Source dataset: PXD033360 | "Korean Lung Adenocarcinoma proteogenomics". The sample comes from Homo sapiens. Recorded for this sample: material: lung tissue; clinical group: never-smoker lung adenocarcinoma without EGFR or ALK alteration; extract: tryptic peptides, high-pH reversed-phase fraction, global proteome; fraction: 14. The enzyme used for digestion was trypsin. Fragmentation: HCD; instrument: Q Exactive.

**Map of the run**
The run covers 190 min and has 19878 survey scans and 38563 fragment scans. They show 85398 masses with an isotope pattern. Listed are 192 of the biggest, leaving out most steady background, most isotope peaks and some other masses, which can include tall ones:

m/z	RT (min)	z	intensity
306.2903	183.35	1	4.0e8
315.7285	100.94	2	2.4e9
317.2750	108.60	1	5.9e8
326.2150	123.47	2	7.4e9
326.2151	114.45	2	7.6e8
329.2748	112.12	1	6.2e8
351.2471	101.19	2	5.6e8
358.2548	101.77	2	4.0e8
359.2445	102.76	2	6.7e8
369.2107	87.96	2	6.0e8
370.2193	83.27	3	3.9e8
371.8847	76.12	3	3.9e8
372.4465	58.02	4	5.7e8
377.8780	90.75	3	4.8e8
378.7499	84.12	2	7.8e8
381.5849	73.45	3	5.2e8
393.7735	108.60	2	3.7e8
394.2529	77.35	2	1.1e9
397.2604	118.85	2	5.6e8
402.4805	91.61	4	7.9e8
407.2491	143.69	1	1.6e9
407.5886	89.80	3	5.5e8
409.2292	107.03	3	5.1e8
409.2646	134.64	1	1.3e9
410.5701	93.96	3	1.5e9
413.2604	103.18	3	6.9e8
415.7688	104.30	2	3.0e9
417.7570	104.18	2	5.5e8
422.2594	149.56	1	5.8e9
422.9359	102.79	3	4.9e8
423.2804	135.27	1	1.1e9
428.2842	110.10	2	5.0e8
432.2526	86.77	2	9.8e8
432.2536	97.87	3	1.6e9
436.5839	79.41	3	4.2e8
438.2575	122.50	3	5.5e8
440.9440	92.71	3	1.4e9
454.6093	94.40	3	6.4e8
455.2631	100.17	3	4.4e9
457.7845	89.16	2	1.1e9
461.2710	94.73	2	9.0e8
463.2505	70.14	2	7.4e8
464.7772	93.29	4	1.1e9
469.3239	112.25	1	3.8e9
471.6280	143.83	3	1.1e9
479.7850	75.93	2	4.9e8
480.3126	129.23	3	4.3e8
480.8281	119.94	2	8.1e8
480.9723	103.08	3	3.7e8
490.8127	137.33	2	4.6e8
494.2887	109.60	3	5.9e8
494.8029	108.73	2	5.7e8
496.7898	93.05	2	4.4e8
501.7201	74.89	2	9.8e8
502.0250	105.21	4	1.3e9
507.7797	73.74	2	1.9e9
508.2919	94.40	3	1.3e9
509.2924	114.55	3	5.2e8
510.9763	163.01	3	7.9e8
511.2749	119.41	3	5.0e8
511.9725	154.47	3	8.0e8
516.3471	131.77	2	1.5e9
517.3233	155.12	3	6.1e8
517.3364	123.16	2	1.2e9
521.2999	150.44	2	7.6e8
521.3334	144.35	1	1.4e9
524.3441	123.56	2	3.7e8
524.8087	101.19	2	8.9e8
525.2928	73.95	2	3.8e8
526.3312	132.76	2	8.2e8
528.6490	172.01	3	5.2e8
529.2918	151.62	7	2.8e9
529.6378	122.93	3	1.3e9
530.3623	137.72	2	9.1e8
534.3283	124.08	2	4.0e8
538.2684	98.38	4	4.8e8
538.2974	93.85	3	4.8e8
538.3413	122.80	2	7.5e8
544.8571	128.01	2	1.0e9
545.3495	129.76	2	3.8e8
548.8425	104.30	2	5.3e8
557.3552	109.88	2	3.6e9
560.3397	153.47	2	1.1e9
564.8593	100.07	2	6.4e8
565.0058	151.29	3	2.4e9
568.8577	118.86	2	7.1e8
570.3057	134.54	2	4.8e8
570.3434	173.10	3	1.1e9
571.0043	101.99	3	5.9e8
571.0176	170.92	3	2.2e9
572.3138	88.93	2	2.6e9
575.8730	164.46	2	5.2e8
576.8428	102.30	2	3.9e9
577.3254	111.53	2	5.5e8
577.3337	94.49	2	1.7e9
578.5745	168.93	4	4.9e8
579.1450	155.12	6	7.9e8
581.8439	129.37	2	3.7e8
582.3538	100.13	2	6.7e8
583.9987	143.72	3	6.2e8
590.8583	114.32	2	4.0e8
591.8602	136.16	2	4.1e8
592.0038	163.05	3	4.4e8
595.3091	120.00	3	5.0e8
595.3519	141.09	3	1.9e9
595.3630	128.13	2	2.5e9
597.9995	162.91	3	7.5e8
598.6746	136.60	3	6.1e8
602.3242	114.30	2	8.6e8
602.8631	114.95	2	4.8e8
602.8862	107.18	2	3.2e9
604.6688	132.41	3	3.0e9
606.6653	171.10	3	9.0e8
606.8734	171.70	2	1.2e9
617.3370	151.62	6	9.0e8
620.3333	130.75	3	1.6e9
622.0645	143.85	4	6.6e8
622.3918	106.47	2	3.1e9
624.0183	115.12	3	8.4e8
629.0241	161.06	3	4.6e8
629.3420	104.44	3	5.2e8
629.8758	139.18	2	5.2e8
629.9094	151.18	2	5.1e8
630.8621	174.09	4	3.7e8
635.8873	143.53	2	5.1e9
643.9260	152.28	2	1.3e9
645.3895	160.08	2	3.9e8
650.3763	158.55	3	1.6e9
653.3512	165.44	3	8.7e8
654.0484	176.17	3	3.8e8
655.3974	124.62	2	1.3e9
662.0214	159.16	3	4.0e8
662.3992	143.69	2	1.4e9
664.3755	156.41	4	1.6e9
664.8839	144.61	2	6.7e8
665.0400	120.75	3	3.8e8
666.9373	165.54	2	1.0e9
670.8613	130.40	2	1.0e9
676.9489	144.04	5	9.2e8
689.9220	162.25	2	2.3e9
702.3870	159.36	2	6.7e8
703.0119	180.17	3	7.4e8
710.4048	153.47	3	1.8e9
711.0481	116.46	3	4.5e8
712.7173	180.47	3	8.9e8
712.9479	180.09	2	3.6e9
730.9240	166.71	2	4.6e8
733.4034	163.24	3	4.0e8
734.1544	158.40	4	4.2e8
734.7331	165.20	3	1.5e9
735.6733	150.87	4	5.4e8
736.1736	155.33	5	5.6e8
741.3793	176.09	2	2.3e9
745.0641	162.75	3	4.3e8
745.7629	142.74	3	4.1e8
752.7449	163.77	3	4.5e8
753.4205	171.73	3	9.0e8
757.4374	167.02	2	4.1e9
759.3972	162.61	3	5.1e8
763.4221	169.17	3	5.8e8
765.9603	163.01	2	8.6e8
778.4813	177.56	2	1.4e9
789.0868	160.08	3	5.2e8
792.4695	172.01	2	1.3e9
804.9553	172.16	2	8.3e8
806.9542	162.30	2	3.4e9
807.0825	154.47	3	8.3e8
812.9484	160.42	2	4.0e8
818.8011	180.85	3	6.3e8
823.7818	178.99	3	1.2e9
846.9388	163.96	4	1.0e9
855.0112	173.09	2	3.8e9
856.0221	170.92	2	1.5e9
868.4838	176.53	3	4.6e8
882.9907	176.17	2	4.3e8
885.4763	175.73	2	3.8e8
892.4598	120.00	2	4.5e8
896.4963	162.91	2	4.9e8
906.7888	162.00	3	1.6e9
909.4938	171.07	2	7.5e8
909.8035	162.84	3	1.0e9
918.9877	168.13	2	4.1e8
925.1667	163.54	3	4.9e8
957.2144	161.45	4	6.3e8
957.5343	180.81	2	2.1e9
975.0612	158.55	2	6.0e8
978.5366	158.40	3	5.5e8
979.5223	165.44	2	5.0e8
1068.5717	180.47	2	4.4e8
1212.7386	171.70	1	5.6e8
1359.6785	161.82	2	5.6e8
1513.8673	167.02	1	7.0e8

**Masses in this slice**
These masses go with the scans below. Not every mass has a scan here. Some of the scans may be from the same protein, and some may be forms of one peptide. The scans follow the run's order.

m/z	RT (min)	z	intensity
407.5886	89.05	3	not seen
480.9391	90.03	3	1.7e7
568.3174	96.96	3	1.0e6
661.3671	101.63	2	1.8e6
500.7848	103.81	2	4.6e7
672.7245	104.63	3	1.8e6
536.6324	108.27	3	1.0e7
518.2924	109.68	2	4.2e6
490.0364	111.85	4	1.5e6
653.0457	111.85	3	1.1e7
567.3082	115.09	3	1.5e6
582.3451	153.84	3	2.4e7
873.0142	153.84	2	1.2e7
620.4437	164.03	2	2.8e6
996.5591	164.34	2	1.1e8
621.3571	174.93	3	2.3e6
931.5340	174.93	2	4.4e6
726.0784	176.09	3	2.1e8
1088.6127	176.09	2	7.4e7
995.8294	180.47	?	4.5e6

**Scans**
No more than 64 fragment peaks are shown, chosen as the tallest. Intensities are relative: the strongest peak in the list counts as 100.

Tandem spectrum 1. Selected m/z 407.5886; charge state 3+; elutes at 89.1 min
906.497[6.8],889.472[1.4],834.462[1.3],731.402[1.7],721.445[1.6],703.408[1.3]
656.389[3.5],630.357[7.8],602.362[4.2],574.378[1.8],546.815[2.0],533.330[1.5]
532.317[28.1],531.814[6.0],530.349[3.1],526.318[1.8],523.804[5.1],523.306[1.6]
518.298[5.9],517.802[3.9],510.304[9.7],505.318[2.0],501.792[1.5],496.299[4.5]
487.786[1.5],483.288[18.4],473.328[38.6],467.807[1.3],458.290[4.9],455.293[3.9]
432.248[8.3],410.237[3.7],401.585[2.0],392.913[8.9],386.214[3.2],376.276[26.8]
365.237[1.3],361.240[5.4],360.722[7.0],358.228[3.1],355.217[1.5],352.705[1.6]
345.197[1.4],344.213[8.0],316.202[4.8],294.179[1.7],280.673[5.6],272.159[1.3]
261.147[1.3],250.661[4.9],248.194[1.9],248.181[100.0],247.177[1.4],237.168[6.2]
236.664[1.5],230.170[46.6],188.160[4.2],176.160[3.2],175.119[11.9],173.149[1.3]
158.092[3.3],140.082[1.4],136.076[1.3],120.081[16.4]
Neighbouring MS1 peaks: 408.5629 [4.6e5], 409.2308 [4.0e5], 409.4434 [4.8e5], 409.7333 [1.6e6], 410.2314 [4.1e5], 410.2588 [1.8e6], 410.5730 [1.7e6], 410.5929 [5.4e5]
Ions assigned: immonium F (120.081), tag ion (230.170), y2++ (237.168), y1+ (376.276), p-H2O+++ (401.585), y2+ (473.328), y3+ (530.349), b3-H2O+ (602.362), b5-NH3+ (731.402)
Ranked matches: {"[+229.1629]-RFSAGPK[+229.1629]": 0.45}
Protein: Killer cell immunoglobulin-like receptor 2DL2 (KIR2DL2, P43627) (or a close relative), if the peptide is right

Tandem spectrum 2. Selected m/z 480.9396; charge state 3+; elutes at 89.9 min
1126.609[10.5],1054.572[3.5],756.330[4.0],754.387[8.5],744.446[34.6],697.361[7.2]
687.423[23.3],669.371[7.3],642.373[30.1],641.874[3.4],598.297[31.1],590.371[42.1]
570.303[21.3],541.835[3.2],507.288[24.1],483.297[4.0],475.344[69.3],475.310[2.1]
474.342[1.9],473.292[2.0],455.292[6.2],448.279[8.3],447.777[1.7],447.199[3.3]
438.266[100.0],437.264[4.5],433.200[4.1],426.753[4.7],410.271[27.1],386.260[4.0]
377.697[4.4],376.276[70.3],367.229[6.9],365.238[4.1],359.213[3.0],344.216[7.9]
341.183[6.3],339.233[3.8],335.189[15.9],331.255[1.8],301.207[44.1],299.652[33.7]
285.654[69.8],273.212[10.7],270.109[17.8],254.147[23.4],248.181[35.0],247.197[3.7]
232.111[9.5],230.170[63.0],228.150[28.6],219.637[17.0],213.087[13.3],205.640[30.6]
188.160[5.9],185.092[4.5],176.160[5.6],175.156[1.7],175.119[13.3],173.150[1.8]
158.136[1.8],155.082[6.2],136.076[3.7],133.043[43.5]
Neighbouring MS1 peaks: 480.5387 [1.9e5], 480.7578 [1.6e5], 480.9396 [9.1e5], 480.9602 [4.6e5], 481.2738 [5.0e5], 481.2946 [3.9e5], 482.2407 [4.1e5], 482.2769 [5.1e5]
Ions assigned: immonium C(cam) (133.043), internal-GP (155.082), internal-PD-CO (185.092), internal-PD (213.087), b2++ (219.637), tag ion (230.170), internal-GPD (270.109), a1+ (273.212), b3++ (299.652), b1+ (301.207), y7+++ (335.189), y4++ (344.216), y1+ (376.276), b5++ (377.697), a2+ (410.271), b2+ (438.266), y2+ (475.344), a3+ (570.303), y3+ (590.371), b3+ (598.297), a4+ (669.371), y4+ (687.423), b4+ (697.361), y5+ (744.446), b5+ (754.387)
Ranked matches: {"[+229.1629]-AHC[+57.0215]VGPDVK[+229.1629]": 0.99}
Protein: Tryptase beta-2 (TPSB2, P20231) (or a close relative)

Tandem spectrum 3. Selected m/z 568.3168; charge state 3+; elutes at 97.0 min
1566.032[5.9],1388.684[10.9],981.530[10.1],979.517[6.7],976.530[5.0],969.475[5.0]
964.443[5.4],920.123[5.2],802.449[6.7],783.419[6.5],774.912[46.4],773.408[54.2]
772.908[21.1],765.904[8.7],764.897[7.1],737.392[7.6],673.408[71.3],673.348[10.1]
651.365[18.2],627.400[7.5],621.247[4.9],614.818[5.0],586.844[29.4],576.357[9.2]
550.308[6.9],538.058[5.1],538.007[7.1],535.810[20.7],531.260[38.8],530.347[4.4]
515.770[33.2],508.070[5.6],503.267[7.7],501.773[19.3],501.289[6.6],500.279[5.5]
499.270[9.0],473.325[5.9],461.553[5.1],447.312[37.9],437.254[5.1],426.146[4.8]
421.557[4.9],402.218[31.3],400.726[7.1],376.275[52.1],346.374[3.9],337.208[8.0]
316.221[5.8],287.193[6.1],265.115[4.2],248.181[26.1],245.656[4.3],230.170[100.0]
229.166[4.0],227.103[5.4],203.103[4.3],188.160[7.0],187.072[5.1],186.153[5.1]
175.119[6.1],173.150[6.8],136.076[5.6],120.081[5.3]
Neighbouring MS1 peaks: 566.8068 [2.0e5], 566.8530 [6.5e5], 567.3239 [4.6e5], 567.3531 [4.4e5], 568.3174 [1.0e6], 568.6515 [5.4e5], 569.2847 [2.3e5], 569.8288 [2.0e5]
Ions assigned: internal-EP (227.103), tag ion (230.170), b1+ (287.193), y4++ (337.208), y1+ (376.275), b5++ (400.726), b2+ (402.218), y2+ (447.312), internal-ELRT (500.279), a3+ (503.267), b7++ (515.770), b3+ (531.260), y3+ (576.357), y8++ (586.844), y9++ (651.365), y4+ (673.408), b5-NH3+ (783.419), y5+ (802.449)
Ranked matches: {"[+229.1629]-GDELRTEPEAK[+229.1629]": 0.99}
Protein: DNA repair nuclease/redox regulator APEX1 (APEX1, P27695)

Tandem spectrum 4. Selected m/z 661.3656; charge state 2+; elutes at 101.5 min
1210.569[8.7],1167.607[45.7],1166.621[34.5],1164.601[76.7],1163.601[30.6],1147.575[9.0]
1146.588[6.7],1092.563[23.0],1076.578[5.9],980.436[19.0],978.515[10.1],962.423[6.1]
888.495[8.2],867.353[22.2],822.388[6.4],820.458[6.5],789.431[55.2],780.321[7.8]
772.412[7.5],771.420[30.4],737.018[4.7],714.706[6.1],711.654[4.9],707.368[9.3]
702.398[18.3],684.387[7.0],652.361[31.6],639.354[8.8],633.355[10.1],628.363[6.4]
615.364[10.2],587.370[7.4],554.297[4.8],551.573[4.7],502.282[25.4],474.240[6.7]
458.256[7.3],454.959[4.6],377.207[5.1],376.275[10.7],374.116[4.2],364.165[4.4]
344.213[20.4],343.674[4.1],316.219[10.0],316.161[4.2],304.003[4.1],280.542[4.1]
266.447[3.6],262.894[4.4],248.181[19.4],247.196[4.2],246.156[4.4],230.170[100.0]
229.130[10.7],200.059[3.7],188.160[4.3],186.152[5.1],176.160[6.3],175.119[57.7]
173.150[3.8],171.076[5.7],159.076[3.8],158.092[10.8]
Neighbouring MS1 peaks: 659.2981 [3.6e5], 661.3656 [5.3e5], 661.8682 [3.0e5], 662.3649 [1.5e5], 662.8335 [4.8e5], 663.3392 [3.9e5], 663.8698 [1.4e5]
Ions assigned: y1-NH3+ (158.092), y1+ (175.119), y2-NH3+ (229.130), tag ion (230.170), y2+ (246.156), y3-NH3+ (316.161), a1+ (316.219), b1+ (344.213), b3+ (502.282), a4+ (587.370), b4+ (615.364), p-H2O++ (652.361), b5-H2O+ (684.387), b5+ (702.398), y7+ (707.368), b6-H2O+ (771.420), b6+ (789.431), y8+ (820.458), b7+ (888.495), y10+ (978.515), b9+ (1076.578)
Ranked matches: {"[+229.1629]-NGTLSSVTSAR": 0.99}
Protein: Endothelial cell-selective adhesion molecule (ESAM, Q96AP7)

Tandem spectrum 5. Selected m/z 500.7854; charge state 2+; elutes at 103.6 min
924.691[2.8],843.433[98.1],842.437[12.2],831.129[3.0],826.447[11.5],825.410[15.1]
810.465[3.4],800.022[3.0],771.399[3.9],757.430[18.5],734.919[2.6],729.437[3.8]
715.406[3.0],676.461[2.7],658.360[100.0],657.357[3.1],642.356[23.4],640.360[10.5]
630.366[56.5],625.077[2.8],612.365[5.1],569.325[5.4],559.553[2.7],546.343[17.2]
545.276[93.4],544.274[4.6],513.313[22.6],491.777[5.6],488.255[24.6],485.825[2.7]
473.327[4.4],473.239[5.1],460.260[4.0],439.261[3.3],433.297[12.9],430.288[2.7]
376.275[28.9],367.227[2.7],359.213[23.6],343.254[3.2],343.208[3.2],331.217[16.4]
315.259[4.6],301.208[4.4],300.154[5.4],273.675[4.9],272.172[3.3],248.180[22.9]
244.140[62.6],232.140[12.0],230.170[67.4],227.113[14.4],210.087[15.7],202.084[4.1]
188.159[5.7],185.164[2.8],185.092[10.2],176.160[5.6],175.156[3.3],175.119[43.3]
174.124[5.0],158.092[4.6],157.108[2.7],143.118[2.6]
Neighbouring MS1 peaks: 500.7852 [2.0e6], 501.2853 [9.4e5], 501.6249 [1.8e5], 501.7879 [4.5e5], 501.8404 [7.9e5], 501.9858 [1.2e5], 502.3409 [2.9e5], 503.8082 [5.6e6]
Ions assigned: y1-H2O+ (157.108), y1-NH3+ (158.092), y1+ (175.119), tag ion (230.170), y2+ (272.172), internal-DAI (300.154), a1+ (331.217), y3+ (343.208), b1+ (359.213), y4-NH3+ (439.261), p-H2O++ (491.777), b3+ (545.276), a4+ (630.366), y6+ (642.356), b4+ (658.360), b6+ (826.447)
Ranked matches: {"[+229.1629]-EDAIAPR": 0.85}
Protein: Endothelial cell-selective adhesion molecule (ESAM, Q96AP7)

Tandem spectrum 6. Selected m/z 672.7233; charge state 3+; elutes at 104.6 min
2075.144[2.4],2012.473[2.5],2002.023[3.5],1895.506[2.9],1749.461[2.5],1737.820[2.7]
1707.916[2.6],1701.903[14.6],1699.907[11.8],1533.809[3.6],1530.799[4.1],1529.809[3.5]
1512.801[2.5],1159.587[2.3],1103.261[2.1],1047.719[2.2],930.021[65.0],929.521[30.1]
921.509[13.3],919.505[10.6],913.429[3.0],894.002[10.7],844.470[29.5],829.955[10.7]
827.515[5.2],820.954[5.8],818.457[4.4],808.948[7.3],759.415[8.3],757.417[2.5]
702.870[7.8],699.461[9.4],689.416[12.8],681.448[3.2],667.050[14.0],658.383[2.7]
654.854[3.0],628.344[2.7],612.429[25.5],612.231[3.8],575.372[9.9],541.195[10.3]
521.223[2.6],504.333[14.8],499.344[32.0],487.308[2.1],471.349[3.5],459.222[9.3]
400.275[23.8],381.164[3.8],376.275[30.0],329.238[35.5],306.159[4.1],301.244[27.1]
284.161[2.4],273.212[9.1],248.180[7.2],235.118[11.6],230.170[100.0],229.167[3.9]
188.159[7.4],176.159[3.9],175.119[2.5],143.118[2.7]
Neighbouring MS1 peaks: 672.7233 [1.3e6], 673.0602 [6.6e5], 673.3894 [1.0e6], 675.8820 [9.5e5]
Ions assigned: tag ion (230.170), a1+ (301.244), b1+ (329.238), y1+ (376.275), b2+ (400.275), a3+ (471.349), y2-NH3+ (487.308), b3+ (499.344), y2+ (504.333), y3+ (575.372), b4+ (612.429), p-NH3+++ (667.050), b5-H2O+ (681.448), y4+ (689.416), b5+ (699.461), y10++ (702.870), y11++ (759.415), y12++ (808.948), y5+ (818.457), b13++ (820.954), b6+ (827.515), y13++ (844.470), y6+ (919.505)
Ranked matches: {"[+229.1629]-VAVLSQNRTENAQK[+229.1629]": 0.99}
Protein: Acetyl-CoA acetyltransferase, cytosolic (ACAT2, Q9BWD1)

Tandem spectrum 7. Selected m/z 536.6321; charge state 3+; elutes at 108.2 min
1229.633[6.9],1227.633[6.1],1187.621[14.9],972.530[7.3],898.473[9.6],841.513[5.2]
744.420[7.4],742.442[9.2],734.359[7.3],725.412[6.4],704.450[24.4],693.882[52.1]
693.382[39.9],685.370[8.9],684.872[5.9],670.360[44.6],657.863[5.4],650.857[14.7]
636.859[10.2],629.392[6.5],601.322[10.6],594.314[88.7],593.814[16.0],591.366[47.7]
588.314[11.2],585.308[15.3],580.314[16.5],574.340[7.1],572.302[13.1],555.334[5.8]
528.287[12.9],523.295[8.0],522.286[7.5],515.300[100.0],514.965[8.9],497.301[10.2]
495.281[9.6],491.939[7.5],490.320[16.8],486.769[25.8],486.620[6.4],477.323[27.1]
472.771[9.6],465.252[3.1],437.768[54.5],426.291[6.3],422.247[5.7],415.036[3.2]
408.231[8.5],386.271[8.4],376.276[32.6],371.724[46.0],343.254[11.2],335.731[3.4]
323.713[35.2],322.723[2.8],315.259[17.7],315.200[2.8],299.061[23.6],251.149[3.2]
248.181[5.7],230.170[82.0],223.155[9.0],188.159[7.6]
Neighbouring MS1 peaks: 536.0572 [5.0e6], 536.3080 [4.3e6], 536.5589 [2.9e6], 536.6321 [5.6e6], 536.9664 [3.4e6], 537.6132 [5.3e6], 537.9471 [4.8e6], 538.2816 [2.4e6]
Ions assigned: tag ion (230.170), y3-NH3++ (315.200), a1+ (315.259), y3++ (323.713), b1+ (343.254), y1+ (376.276), b2-CH4SO+ (426.291), y5++ (437.768), y6-NH3++ (486.769), y2+ (490.320), y6++ (495.281), p-CH4SO+++ (515.300), b3-CH4SO+ (555.334), b3-H2O+ (601.322), y3-NH3+ (629.392), b4-CH4SO+ (670.360), b4+ (734.359), y4-NH3+ (744.420), b6-CH4SO+ (898.473), y6-NH3+ (972.530)
Ranked matches: {"[+229.1629]-LM[+15.9949]EDLDRNK[+229.1629]": 0.99}
Protein: Protein S100-A6 (S100A6, P06703)
Likely interfering peptide: [+229.1629]-RQLDTETNLHLNTK[+229.1629]/4 at m/z 536.06, with y2+ (477.323), y3+ (591.366), y4+ (704.450), b4+ (742.442), y5+ (841.513), b8+ (1187.621)

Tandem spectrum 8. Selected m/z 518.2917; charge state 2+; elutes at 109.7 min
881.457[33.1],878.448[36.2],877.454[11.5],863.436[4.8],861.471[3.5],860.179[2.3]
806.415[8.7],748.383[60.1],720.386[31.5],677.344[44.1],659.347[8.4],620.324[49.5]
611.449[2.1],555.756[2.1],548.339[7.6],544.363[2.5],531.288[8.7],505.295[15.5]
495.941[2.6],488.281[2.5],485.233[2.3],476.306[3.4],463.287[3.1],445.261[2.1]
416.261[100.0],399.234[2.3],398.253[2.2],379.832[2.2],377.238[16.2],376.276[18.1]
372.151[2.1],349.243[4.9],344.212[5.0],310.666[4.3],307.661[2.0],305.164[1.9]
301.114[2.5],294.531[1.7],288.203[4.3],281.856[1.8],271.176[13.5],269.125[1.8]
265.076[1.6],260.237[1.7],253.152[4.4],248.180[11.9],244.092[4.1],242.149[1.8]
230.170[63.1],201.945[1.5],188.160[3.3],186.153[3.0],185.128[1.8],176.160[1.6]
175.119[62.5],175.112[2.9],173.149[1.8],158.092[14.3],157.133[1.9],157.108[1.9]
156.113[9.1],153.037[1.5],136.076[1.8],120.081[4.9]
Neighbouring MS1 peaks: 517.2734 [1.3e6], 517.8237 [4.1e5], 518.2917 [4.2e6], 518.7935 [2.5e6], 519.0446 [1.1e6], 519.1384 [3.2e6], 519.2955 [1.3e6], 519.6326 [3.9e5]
Ions assigned: immonium F (120.081), y1-H2O+ (157.108), internal-AI-CO (157.133), y1-NH3+ (158.092), y1+ (175.119), internal-AI (185.128), tag ion (230.170), internal-GAI (242.149), internal-QD (244.092), y2-NH3+ (271.176), y2+ (288.203), internal-QDG (301.114), a1+ (349.243), internal-QDGA (372.151), b1+ (377.238), y4-H2O+ (398.253), y4-NH3+ (399.234), y4+ (416.261), b2+ (505.295), y5+ (531.288), b3+ (620.324), y6+ (659.347), b4+ (677.344), a5+ (720.386), b5+ (748.383), b6+ (861.471)
Ranked matches: {"[+229.1629]-FQDGAIR": 0.99}
Protein: Nucleolar protein 6 (NOL6, Q9H6R4)

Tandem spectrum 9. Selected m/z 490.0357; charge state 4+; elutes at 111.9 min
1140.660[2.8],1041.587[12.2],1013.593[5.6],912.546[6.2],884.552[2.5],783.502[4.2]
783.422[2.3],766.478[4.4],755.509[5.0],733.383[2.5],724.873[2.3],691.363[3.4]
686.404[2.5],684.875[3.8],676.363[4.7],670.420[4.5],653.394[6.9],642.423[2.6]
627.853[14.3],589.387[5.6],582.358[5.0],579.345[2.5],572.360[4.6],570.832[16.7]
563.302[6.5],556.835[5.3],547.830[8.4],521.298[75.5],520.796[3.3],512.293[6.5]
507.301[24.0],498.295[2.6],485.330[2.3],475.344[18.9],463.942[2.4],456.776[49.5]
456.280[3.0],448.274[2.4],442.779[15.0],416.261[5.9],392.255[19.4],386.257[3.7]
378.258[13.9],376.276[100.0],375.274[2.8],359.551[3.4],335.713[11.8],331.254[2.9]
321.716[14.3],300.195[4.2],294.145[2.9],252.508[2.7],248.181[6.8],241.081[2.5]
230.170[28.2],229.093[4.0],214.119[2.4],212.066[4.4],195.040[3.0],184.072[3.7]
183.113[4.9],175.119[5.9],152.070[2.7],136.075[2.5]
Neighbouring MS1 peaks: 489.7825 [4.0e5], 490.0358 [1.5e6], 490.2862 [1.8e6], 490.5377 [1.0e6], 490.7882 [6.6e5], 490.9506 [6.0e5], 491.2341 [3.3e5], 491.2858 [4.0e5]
Ions assigned: internal-VN (214.119), internal-NN (229.093), tag ion (230.170), b3++ (300.195), b4++ (335.713), y1+ (376.276), b5++ (392.255), b6++ (456.776), y2+ (475.344), b7-H2O++ (512.293), b7++ (521.298), b8++ (570.832), y3-NH3+ (572.360), b3-NH3+ (582.358), y3+ (589.387), b9++ (627.853), a4+ (642.423), b4-NH3+ (653.394), b4+ (670.420), b10-NH3++ (676.363), b10++ (684.875), y4-NH3+ (686.404), b11-NH3++ (733.383), a5+ (755.509), b5-NH3+ (766.478), b5+ (783.502), a6+ (884.552), b6+ (912.546), a7+ (1013.593), b7+ (1041.587), b8+ (1140.660)
Ranked matches: {"[+229.1629]-RVNAIEEVNNNVK[+229.1629]": 0.99}
Protein: ADP-ribosylation factor-binding protein GGA1 (GGA1, Q9UJY5)

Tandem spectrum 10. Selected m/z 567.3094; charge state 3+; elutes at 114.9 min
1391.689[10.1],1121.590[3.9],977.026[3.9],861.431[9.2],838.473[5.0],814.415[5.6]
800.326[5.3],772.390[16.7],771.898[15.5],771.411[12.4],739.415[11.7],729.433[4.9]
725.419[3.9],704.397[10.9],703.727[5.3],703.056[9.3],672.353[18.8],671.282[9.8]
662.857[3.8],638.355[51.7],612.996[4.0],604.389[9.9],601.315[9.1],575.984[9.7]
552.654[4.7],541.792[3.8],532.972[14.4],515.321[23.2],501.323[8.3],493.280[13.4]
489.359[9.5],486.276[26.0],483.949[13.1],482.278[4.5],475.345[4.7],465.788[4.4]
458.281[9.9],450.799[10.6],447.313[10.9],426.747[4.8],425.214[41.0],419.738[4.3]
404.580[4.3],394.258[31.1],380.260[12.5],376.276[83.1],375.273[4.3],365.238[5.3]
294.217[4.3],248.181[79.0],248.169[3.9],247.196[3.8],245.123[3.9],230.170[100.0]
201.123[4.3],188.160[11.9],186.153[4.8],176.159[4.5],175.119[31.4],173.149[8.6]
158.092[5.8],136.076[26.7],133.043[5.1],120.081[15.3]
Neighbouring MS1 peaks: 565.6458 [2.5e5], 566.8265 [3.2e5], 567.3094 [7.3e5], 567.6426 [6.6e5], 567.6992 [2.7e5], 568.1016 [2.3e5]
Ions assigned: immonium Y (136.076), y1-NH3+ (158.092), y1+ (175.119), tag ion (230.170), y2-NH3+ (245.123), b1++ (294.217), b3++ (394.258), y3+ (425.214), b4++ (450.799), b5++ (515.321), b7++ (638.355), y5+ (671.282), y6+ (800.326)
Ranked matches: {"[+229.1629]-K[+229.1629]AEIEMDYSR": 0.99}
Protein: SLIT-ROBO Rho GTPase-activating protein 2 (SRGAP2, O75044) (or a close relative)

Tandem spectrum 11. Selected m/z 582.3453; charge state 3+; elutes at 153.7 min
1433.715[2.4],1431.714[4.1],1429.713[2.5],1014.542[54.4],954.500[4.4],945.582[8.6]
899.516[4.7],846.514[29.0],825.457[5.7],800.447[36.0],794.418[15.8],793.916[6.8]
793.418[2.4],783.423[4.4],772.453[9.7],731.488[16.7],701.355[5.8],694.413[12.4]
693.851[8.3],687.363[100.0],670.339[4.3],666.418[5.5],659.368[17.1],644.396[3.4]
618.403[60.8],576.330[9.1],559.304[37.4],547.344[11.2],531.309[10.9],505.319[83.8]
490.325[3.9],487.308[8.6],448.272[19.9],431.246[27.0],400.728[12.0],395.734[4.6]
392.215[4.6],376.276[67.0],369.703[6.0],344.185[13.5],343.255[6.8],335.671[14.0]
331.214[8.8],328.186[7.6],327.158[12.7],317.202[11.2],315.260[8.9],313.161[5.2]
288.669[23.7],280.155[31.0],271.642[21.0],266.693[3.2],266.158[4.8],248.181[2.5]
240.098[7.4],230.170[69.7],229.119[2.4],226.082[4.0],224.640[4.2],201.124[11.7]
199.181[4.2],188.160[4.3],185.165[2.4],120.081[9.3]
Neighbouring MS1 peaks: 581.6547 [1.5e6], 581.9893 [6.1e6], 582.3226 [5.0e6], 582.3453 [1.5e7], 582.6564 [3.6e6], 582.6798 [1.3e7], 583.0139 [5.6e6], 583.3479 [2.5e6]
Ions assigned: internal-DI-CO (201.124), internal-DI (229.119), tag ion (230.170), b1+ (317.202), internal-LVD (328.186), y1+ (376.276), b2+ (431.246), y2-H2O+ (487.308), y2+ (505.319), a3+ (531.309), b3+ (559.304), y3+ (618.403), a4+ (659.368), b4-NH3+ (670.339), b4+ (687.363), y4+ (731.488), a5+ (772.453), b5-NH3+ (783.423), b5+ (800.447), y5+ (846.514), b6+ (899.516), y6+ (945.582), b7+ (1014.542)
Ranked matches: {"[+229.1629]-SNQQLVDIIEK[+229.1629]": 0.99}
Protein: Proteasome activator complex subunit 3 (PSME3, P61289)
Likely interfering peptide: [+229.1629]-IFGFMEEERK[+229.1629]/3 at m/z 581.99, with b2+ (490.325), b3+ (547.344), b4+ (694.413), b5+ (825.457), b6+ (954.500)

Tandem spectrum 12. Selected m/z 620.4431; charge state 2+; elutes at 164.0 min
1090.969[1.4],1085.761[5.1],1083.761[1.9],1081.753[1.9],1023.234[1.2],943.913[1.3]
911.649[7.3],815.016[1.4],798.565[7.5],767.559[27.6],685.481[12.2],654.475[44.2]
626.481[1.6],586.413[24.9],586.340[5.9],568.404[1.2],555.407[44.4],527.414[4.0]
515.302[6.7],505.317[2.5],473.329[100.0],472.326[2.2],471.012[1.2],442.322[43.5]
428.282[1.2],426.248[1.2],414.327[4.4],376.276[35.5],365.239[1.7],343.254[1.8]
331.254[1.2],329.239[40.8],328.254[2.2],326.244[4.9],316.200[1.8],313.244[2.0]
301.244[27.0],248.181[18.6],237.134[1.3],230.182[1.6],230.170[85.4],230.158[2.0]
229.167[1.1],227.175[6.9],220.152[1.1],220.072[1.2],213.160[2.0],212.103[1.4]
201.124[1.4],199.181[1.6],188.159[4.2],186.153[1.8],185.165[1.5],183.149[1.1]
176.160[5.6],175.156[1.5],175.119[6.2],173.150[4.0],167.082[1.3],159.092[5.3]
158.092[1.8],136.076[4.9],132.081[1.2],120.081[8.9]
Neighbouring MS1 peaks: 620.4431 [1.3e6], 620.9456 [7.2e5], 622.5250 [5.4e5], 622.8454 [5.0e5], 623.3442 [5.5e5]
Ions assigned: internal-LV-CO (185.165), internal-LL-CO (199.181), internal-LV (213.160), internal-LL (227.175), tag ion (230.170), a1+ (301.244), internal-LLV (326.244), b1+ (329.239), y1+ (376.276), a2+ (414.327), b2+ (442.322), y2+ (473.329), a3+ (527.414), b3+ (555.407), y3-H2O+ (568.404), y3+ (586.413), a4+ (626.481), b4+ (654.475), y4+ (685.481), b5+ (767.559), y5+ (798.565), y6+ (911.649)
Ranked matches: {"[+229.1629]-VLLVLPK[+229.1629]": 0.99}
Protein: SLIT-ROBO Rho GTPase-activating protein 2 (SRGAP2, O75044)

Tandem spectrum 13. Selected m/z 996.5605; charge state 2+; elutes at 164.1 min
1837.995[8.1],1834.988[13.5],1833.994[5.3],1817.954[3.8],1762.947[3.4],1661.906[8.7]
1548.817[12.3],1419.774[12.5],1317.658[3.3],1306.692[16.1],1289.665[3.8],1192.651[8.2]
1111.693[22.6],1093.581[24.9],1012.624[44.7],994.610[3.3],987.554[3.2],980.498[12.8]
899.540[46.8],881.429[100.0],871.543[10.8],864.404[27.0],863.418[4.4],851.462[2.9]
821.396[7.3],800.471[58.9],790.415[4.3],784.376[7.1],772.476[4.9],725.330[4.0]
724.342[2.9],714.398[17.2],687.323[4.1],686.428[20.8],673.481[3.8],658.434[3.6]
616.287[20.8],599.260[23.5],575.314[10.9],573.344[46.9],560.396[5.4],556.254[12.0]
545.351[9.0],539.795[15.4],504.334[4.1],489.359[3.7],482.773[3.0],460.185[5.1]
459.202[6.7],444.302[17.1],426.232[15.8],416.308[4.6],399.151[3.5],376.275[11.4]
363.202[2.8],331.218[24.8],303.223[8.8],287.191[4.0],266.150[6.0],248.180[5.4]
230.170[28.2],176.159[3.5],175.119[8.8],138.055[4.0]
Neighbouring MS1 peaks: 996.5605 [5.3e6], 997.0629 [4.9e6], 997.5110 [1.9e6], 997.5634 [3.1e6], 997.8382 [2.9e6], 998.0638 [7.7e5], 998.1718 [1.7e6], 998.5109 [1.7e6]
Ions assigned: y1+ (175.119), tag ion (230.170), internal-PPA (266.150), a1+ (303.223), b1+ (331.218), internal-PPAP (363.202), a2+ (416.308), b2+ (444.302), a3+ (545.351), b3+ (573.344), y5-NH3+ (599.260), y5+ (616.287), a4+ (658.434), b4+ (686.428), y6+ (687.323), a5+ (772.476), y7+ (784.376), b5+ (800.471), y8-H2O+ (863.418), y8-NH3+ (864.404), a6+ (871.543), y8+ (881.429), b6+ (899.540), y9+ (980.498), p-H2O++ (987.554), b7-H2O+ (994.610), b7+ (1012.624), y10+ (1093.581), b8+ (1111.693), y11+ (1192.651), y12-NH3+ (1289.665), y12+ (1306.692), y13+ (1419.774), y14+ (1548.817), y15+ (1661.906)
Ranked matches: {"[+229.1629]-TLELNVLVPPAPPSC[+57.0215]R": 0.99}
Protein: Endothelial cell-selective adhesion molecule (ESAM, Q96AP7)
Likely interfering peptide: [+229.1629]-QAAVDHINAVIPEGDPENTLLALK[+229.1629]/3 at m/z 996.23, with y1+ (376.275), y2+ (489.359), y3+ (560.396), y4+ (673.481), b5+ (714.398), b6+ (851.462)

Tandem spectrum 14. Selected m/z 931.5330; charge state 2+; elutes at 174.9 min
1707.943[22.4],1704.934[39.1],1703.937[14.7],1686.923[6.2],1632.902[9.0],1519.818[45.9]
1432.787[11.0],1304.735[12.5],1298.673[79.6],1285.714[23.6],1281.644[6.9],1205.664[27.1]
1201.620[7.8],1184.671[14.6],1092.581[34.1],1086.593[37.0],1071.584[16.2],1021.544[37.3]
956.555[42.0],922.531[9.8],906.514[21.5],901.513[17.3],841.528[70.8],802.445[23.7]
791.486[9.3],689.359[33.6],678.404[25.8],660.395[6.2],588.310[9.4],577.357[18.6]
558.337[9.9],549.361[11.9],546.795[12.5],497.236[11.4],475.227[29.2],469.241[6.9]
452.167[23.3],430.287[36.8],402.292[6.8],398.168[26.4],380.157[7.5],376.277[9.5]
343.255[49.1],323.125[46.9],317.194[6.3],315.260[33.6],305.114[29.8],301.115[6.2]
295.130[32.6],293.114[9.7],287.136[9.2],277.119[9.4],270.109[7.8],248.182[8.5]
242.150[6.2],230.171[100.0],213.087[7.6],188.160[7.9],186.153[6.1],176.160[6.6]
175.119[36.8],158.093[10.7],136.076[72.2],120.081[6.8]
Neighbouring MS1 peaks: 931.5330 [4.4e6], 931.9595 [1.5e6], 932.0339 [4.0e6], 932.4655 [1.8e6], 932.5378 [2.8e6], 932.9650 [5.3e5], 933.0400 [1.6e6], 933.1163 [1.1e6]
Ions assigned: immonium F (120.081), y1-NH3+ (158.093), y1+ (175.119), tag ion (230.171), internal-LQ (242.150), a1+ (315.260), y3+ (317.194), b1+ (343.255), a2+ (402.292), b2+ (430.287), a3+ (549.361), y5+ (558.337), b3+ (577.357), b4-H2O+ (660.395), b4+ (678.404), b5+ (791.486), y8+ (841.528), b6+ (906.514), p-H2O++ (922.531), y9+ (956.555), b7+ (1021.544), y10+ (1071.584), b8+ (1092.581), y11+ (1184.671), b9+ (1205.664), y12+ (1285.714), b10+ (1304.735), y13+ (1432.787), y14+ (1519.818)
Ranked matches: {"[+229.1629]-LSFTLDDALVLQAAR": 0.99}
Protein: F-box/LRR-repeat protein 8 (FBXL8, Q96CD0)

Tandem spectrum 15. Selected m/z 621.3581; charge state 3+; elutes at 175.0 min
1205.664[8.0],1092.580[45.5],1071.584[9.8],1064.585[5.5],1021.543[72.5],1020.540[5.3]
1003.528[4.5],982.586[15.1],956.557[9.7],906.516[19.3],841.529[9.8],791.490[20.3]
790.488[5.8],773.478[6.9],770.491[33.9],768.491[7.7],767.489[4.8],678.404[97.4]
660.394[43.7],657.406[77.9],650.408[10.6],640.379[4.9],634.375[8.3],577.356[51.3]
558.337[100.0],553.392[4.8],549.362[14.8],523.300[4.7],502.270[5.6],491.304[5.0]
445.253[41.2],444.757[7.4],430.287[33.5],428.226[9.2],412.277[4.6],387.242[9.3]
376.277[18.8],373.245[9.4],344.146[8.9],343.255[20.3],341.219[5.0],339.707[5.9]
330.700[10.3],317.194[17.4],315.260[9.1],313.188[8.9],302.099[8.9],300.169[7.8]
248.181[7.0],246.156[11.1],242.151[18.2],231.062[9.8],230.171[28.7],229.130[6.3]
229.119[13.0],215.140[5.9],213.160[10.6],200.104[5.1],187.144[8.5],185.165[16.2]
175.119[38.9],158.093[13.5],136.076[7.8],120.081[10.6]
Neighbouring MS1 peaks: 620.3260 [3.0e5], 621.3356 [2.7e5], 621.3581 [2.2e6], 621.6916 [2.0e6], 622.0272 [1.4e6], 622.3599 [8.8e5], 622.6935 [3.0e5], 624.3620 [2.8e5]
Same neutral mass as scan 14, at another charge and at about the same time. Shared peaks include scan 14's b8+, b9+, y1+, y3+, y5+, y8+, y9+ and y10+.
Ions assigned: immonium F (120.081), y1-NH3+ (158.093), y1+ (175.119), internal-LV-CO (185.165), internal-TL-CO (187.144), internal-QA (200.104), internal-LV (213.160), internal-TL (215.140), internal-LD (229.119), y2-NH3+ (229.130), tag ion (230.171), internal-DD (231.062), internal-LQ (242.151), y2+ (246.156), y3-NH3+ (300.169), internal-DDA (302.099), internal-LQA (313.188), a1+ (315.260), y3+ (317.194), internal-VLQ (341.219), b1+ (343.255), internal-LDD (344.146), b2-H2O+ (412.277), y4-NH3+ (428.226), b2+ (430.287), y4+ (445.253), a3+ (549.362), y5+ (558.337), b3+ (577.356), y6-NH3+ (640.379), a4+ (650.408), y6+ (657.406), b4-H2O+ (660.394), b4+ (678.404), y7+ (770.491), b5-H2O+ (773.478), b5+ (791.490), y8+ (841.529), b6+ (906.516), y9+ (956.557), b7-H2O+ (1003.528), b7+ (1021.543), a8+ (1064.585), y10+ (1071.584), b8+ (1092.580), b9+ (1205.664)
Ranked matches: {"[+229.1629]-LSFTLDDALVLQAAR": 0.99}
Protein: F-box/LRR-repeat protein 8 (FBXL8, Q96CD0)

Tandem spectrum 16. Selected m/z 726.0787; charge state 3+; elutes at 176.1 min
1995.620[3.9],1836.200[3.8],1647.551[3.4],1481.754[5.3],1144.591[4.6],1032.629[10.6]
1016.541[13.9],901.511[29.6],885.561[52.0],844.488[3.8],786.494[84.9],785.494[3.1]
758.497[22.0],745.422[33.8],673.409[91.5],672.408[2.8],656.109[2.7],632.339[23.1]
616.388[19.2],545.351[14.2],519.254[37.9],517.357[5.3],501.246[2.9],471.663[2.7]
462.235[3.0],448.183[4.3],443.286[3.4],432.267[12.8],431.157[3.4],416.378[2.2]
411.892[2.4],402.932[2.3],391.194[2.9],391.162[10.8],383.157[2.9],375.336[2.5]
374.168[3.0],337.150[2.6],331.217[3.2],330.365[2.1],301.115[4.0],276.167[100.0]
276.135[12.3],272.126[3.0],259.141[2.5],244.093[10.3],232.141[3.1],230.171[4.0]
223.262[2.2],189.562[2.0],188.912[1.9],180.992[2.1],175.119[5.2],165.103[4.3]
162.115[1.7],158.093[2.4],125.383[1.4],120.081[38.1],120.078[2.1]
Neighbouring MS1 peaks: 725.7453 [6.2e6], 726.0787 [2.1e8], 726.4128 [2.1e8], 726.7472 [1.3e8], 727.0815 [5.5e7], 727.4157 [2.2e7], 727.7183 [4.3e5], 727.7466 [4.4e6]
Ions assigned: immonium F (120.081), y1-NH3+ (158.093), y1+ (175.119), tag ion (230.171), internal-QD (244.093), y2-NH3+ (259.141), internal-DGV (272.126), internal-FQ (276.135), y2+ (276.167), internal-QDG (301.115), b1+ (331.217), y3-NH3+ (374.168), internal-FQD (391.162), y3+ (391.194), b2+ (432.267), internal-FQDG (448.183), y4+ (462.235), y5-H2O+ (501.246), a3+ (517.357), y5+ (519.254), b3+ (545.351), b4+ (616.388), y6+ (632.339), b5+ (673.409), y7+ (745.422), a6+ (758.497), b6+ (786.494), y8+ (844.488), b7+ (885.561), y9+ (901.511), y10+ (1016.541), b8+ (1032.629), y11+ (1144.591)
Ranked matches: {"[+229.1629]-TTIAGLVFQDGVILGADTR": 0.99}
Protein: Proteasome subunit beta type-10 (PSMB10, P40306)

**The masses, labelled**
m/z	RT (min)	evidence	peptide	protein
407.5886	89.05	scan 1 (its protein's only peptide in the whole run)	[+229.1629]-RFSAGPK[+229.1629] (only a guess)	KIR2DL2 (or a close relative), if the peptide is right (rests on one peptide)
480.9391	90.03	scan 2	[+229.1629]-AHC[+57.0215]VGPDVK[+229.1629]	TPSB2 (or a close relative)
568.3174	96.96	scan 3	[+229.1629]-GDELRTEPEAK[+229.1629]	APEX1
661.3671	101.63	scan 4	[+229.1629]-NGTLSSVTSAR	ESAM
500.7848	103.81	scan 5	[+229.1629]-EDAIAPR	ESAM
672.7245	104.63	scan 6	[+229.1629]-VAVLSQNRTENAQK[+229.1629]	ACAT2
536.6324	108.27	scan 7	[+229.1629]-LM[+15.9949]EDLDRNK[+229.1629]	S100A6
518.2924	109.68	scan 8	[+229.1629]-FQDGAIR	NOL6
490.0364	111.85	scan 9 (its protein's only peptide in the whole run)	[+229.1629]-RVNAIEEVNNNVK[+229.1629]	GGA1 (rests on one peptide)
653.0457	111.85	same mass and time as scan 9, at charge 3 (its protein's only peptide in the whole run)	[+229.1629]-RVNAIEEVNNNVK[+229.1629]	GGA1 (rests on one peptide)
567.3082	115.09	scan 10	[+229.1629]-K[+229.1629]AEIEMDYSR	SRGAP2 (or a close relative)
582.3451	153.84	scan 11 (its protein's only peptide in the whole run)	[+229.1629]-SNQQLVDIIEK[+229.1629]	PSME3 (rests on one peptide)
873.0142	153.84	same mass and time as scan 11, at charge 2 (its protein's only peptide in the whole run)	[+229.1629]-SNQQLVDIIEK[+229.1629]	PSME3 (rests on one peptide)
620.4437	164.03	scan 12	[+229.1629]-VLLVLPK[+229.1629]	SRGAP2
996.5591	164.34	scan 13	[+229.1629]-TLELNVLVPPAPPSC[+57.0215]R	ESAM
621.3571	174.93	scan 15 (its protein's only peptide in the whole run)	[+229.1629]-LSFTLDDALVLQAAR	FBXL8 (rests on one peptide)
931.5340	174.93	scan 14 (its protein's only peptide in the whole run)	[+229.1629]-LSFTLDDALVLQAAR	FBXL8 (rests on one peptide)
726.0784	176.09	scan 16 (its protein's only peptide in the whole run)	[+229.1629]-TTIAGLVFQDGVILGADTR	PSMB10 (rests on one peptide)
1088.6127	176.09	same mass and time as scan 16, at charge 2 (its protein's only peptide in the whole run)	[+229.1629]-TTIAGLVFQDGVILGADTR	PSMB10 (rests on one peptide)
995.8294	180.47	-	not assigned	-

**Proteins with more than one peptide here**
- Scans 4, 5 and 13: 3 peptides of Endothelial cell-selective adhesion molecule (ESAM, Q96AP7). These scans cover residues 144-159, 287-293 and 307-317 of its 390 residues.
- Scans 10 and 12: 2 peptides of SLIT-ROBO Rho GTPase-activating protein 2 (SRGAP2, O75044). These scans cover residues 56-65 and 604-610 of its 1071 residues. 1 of the peptides could also come from a close relative.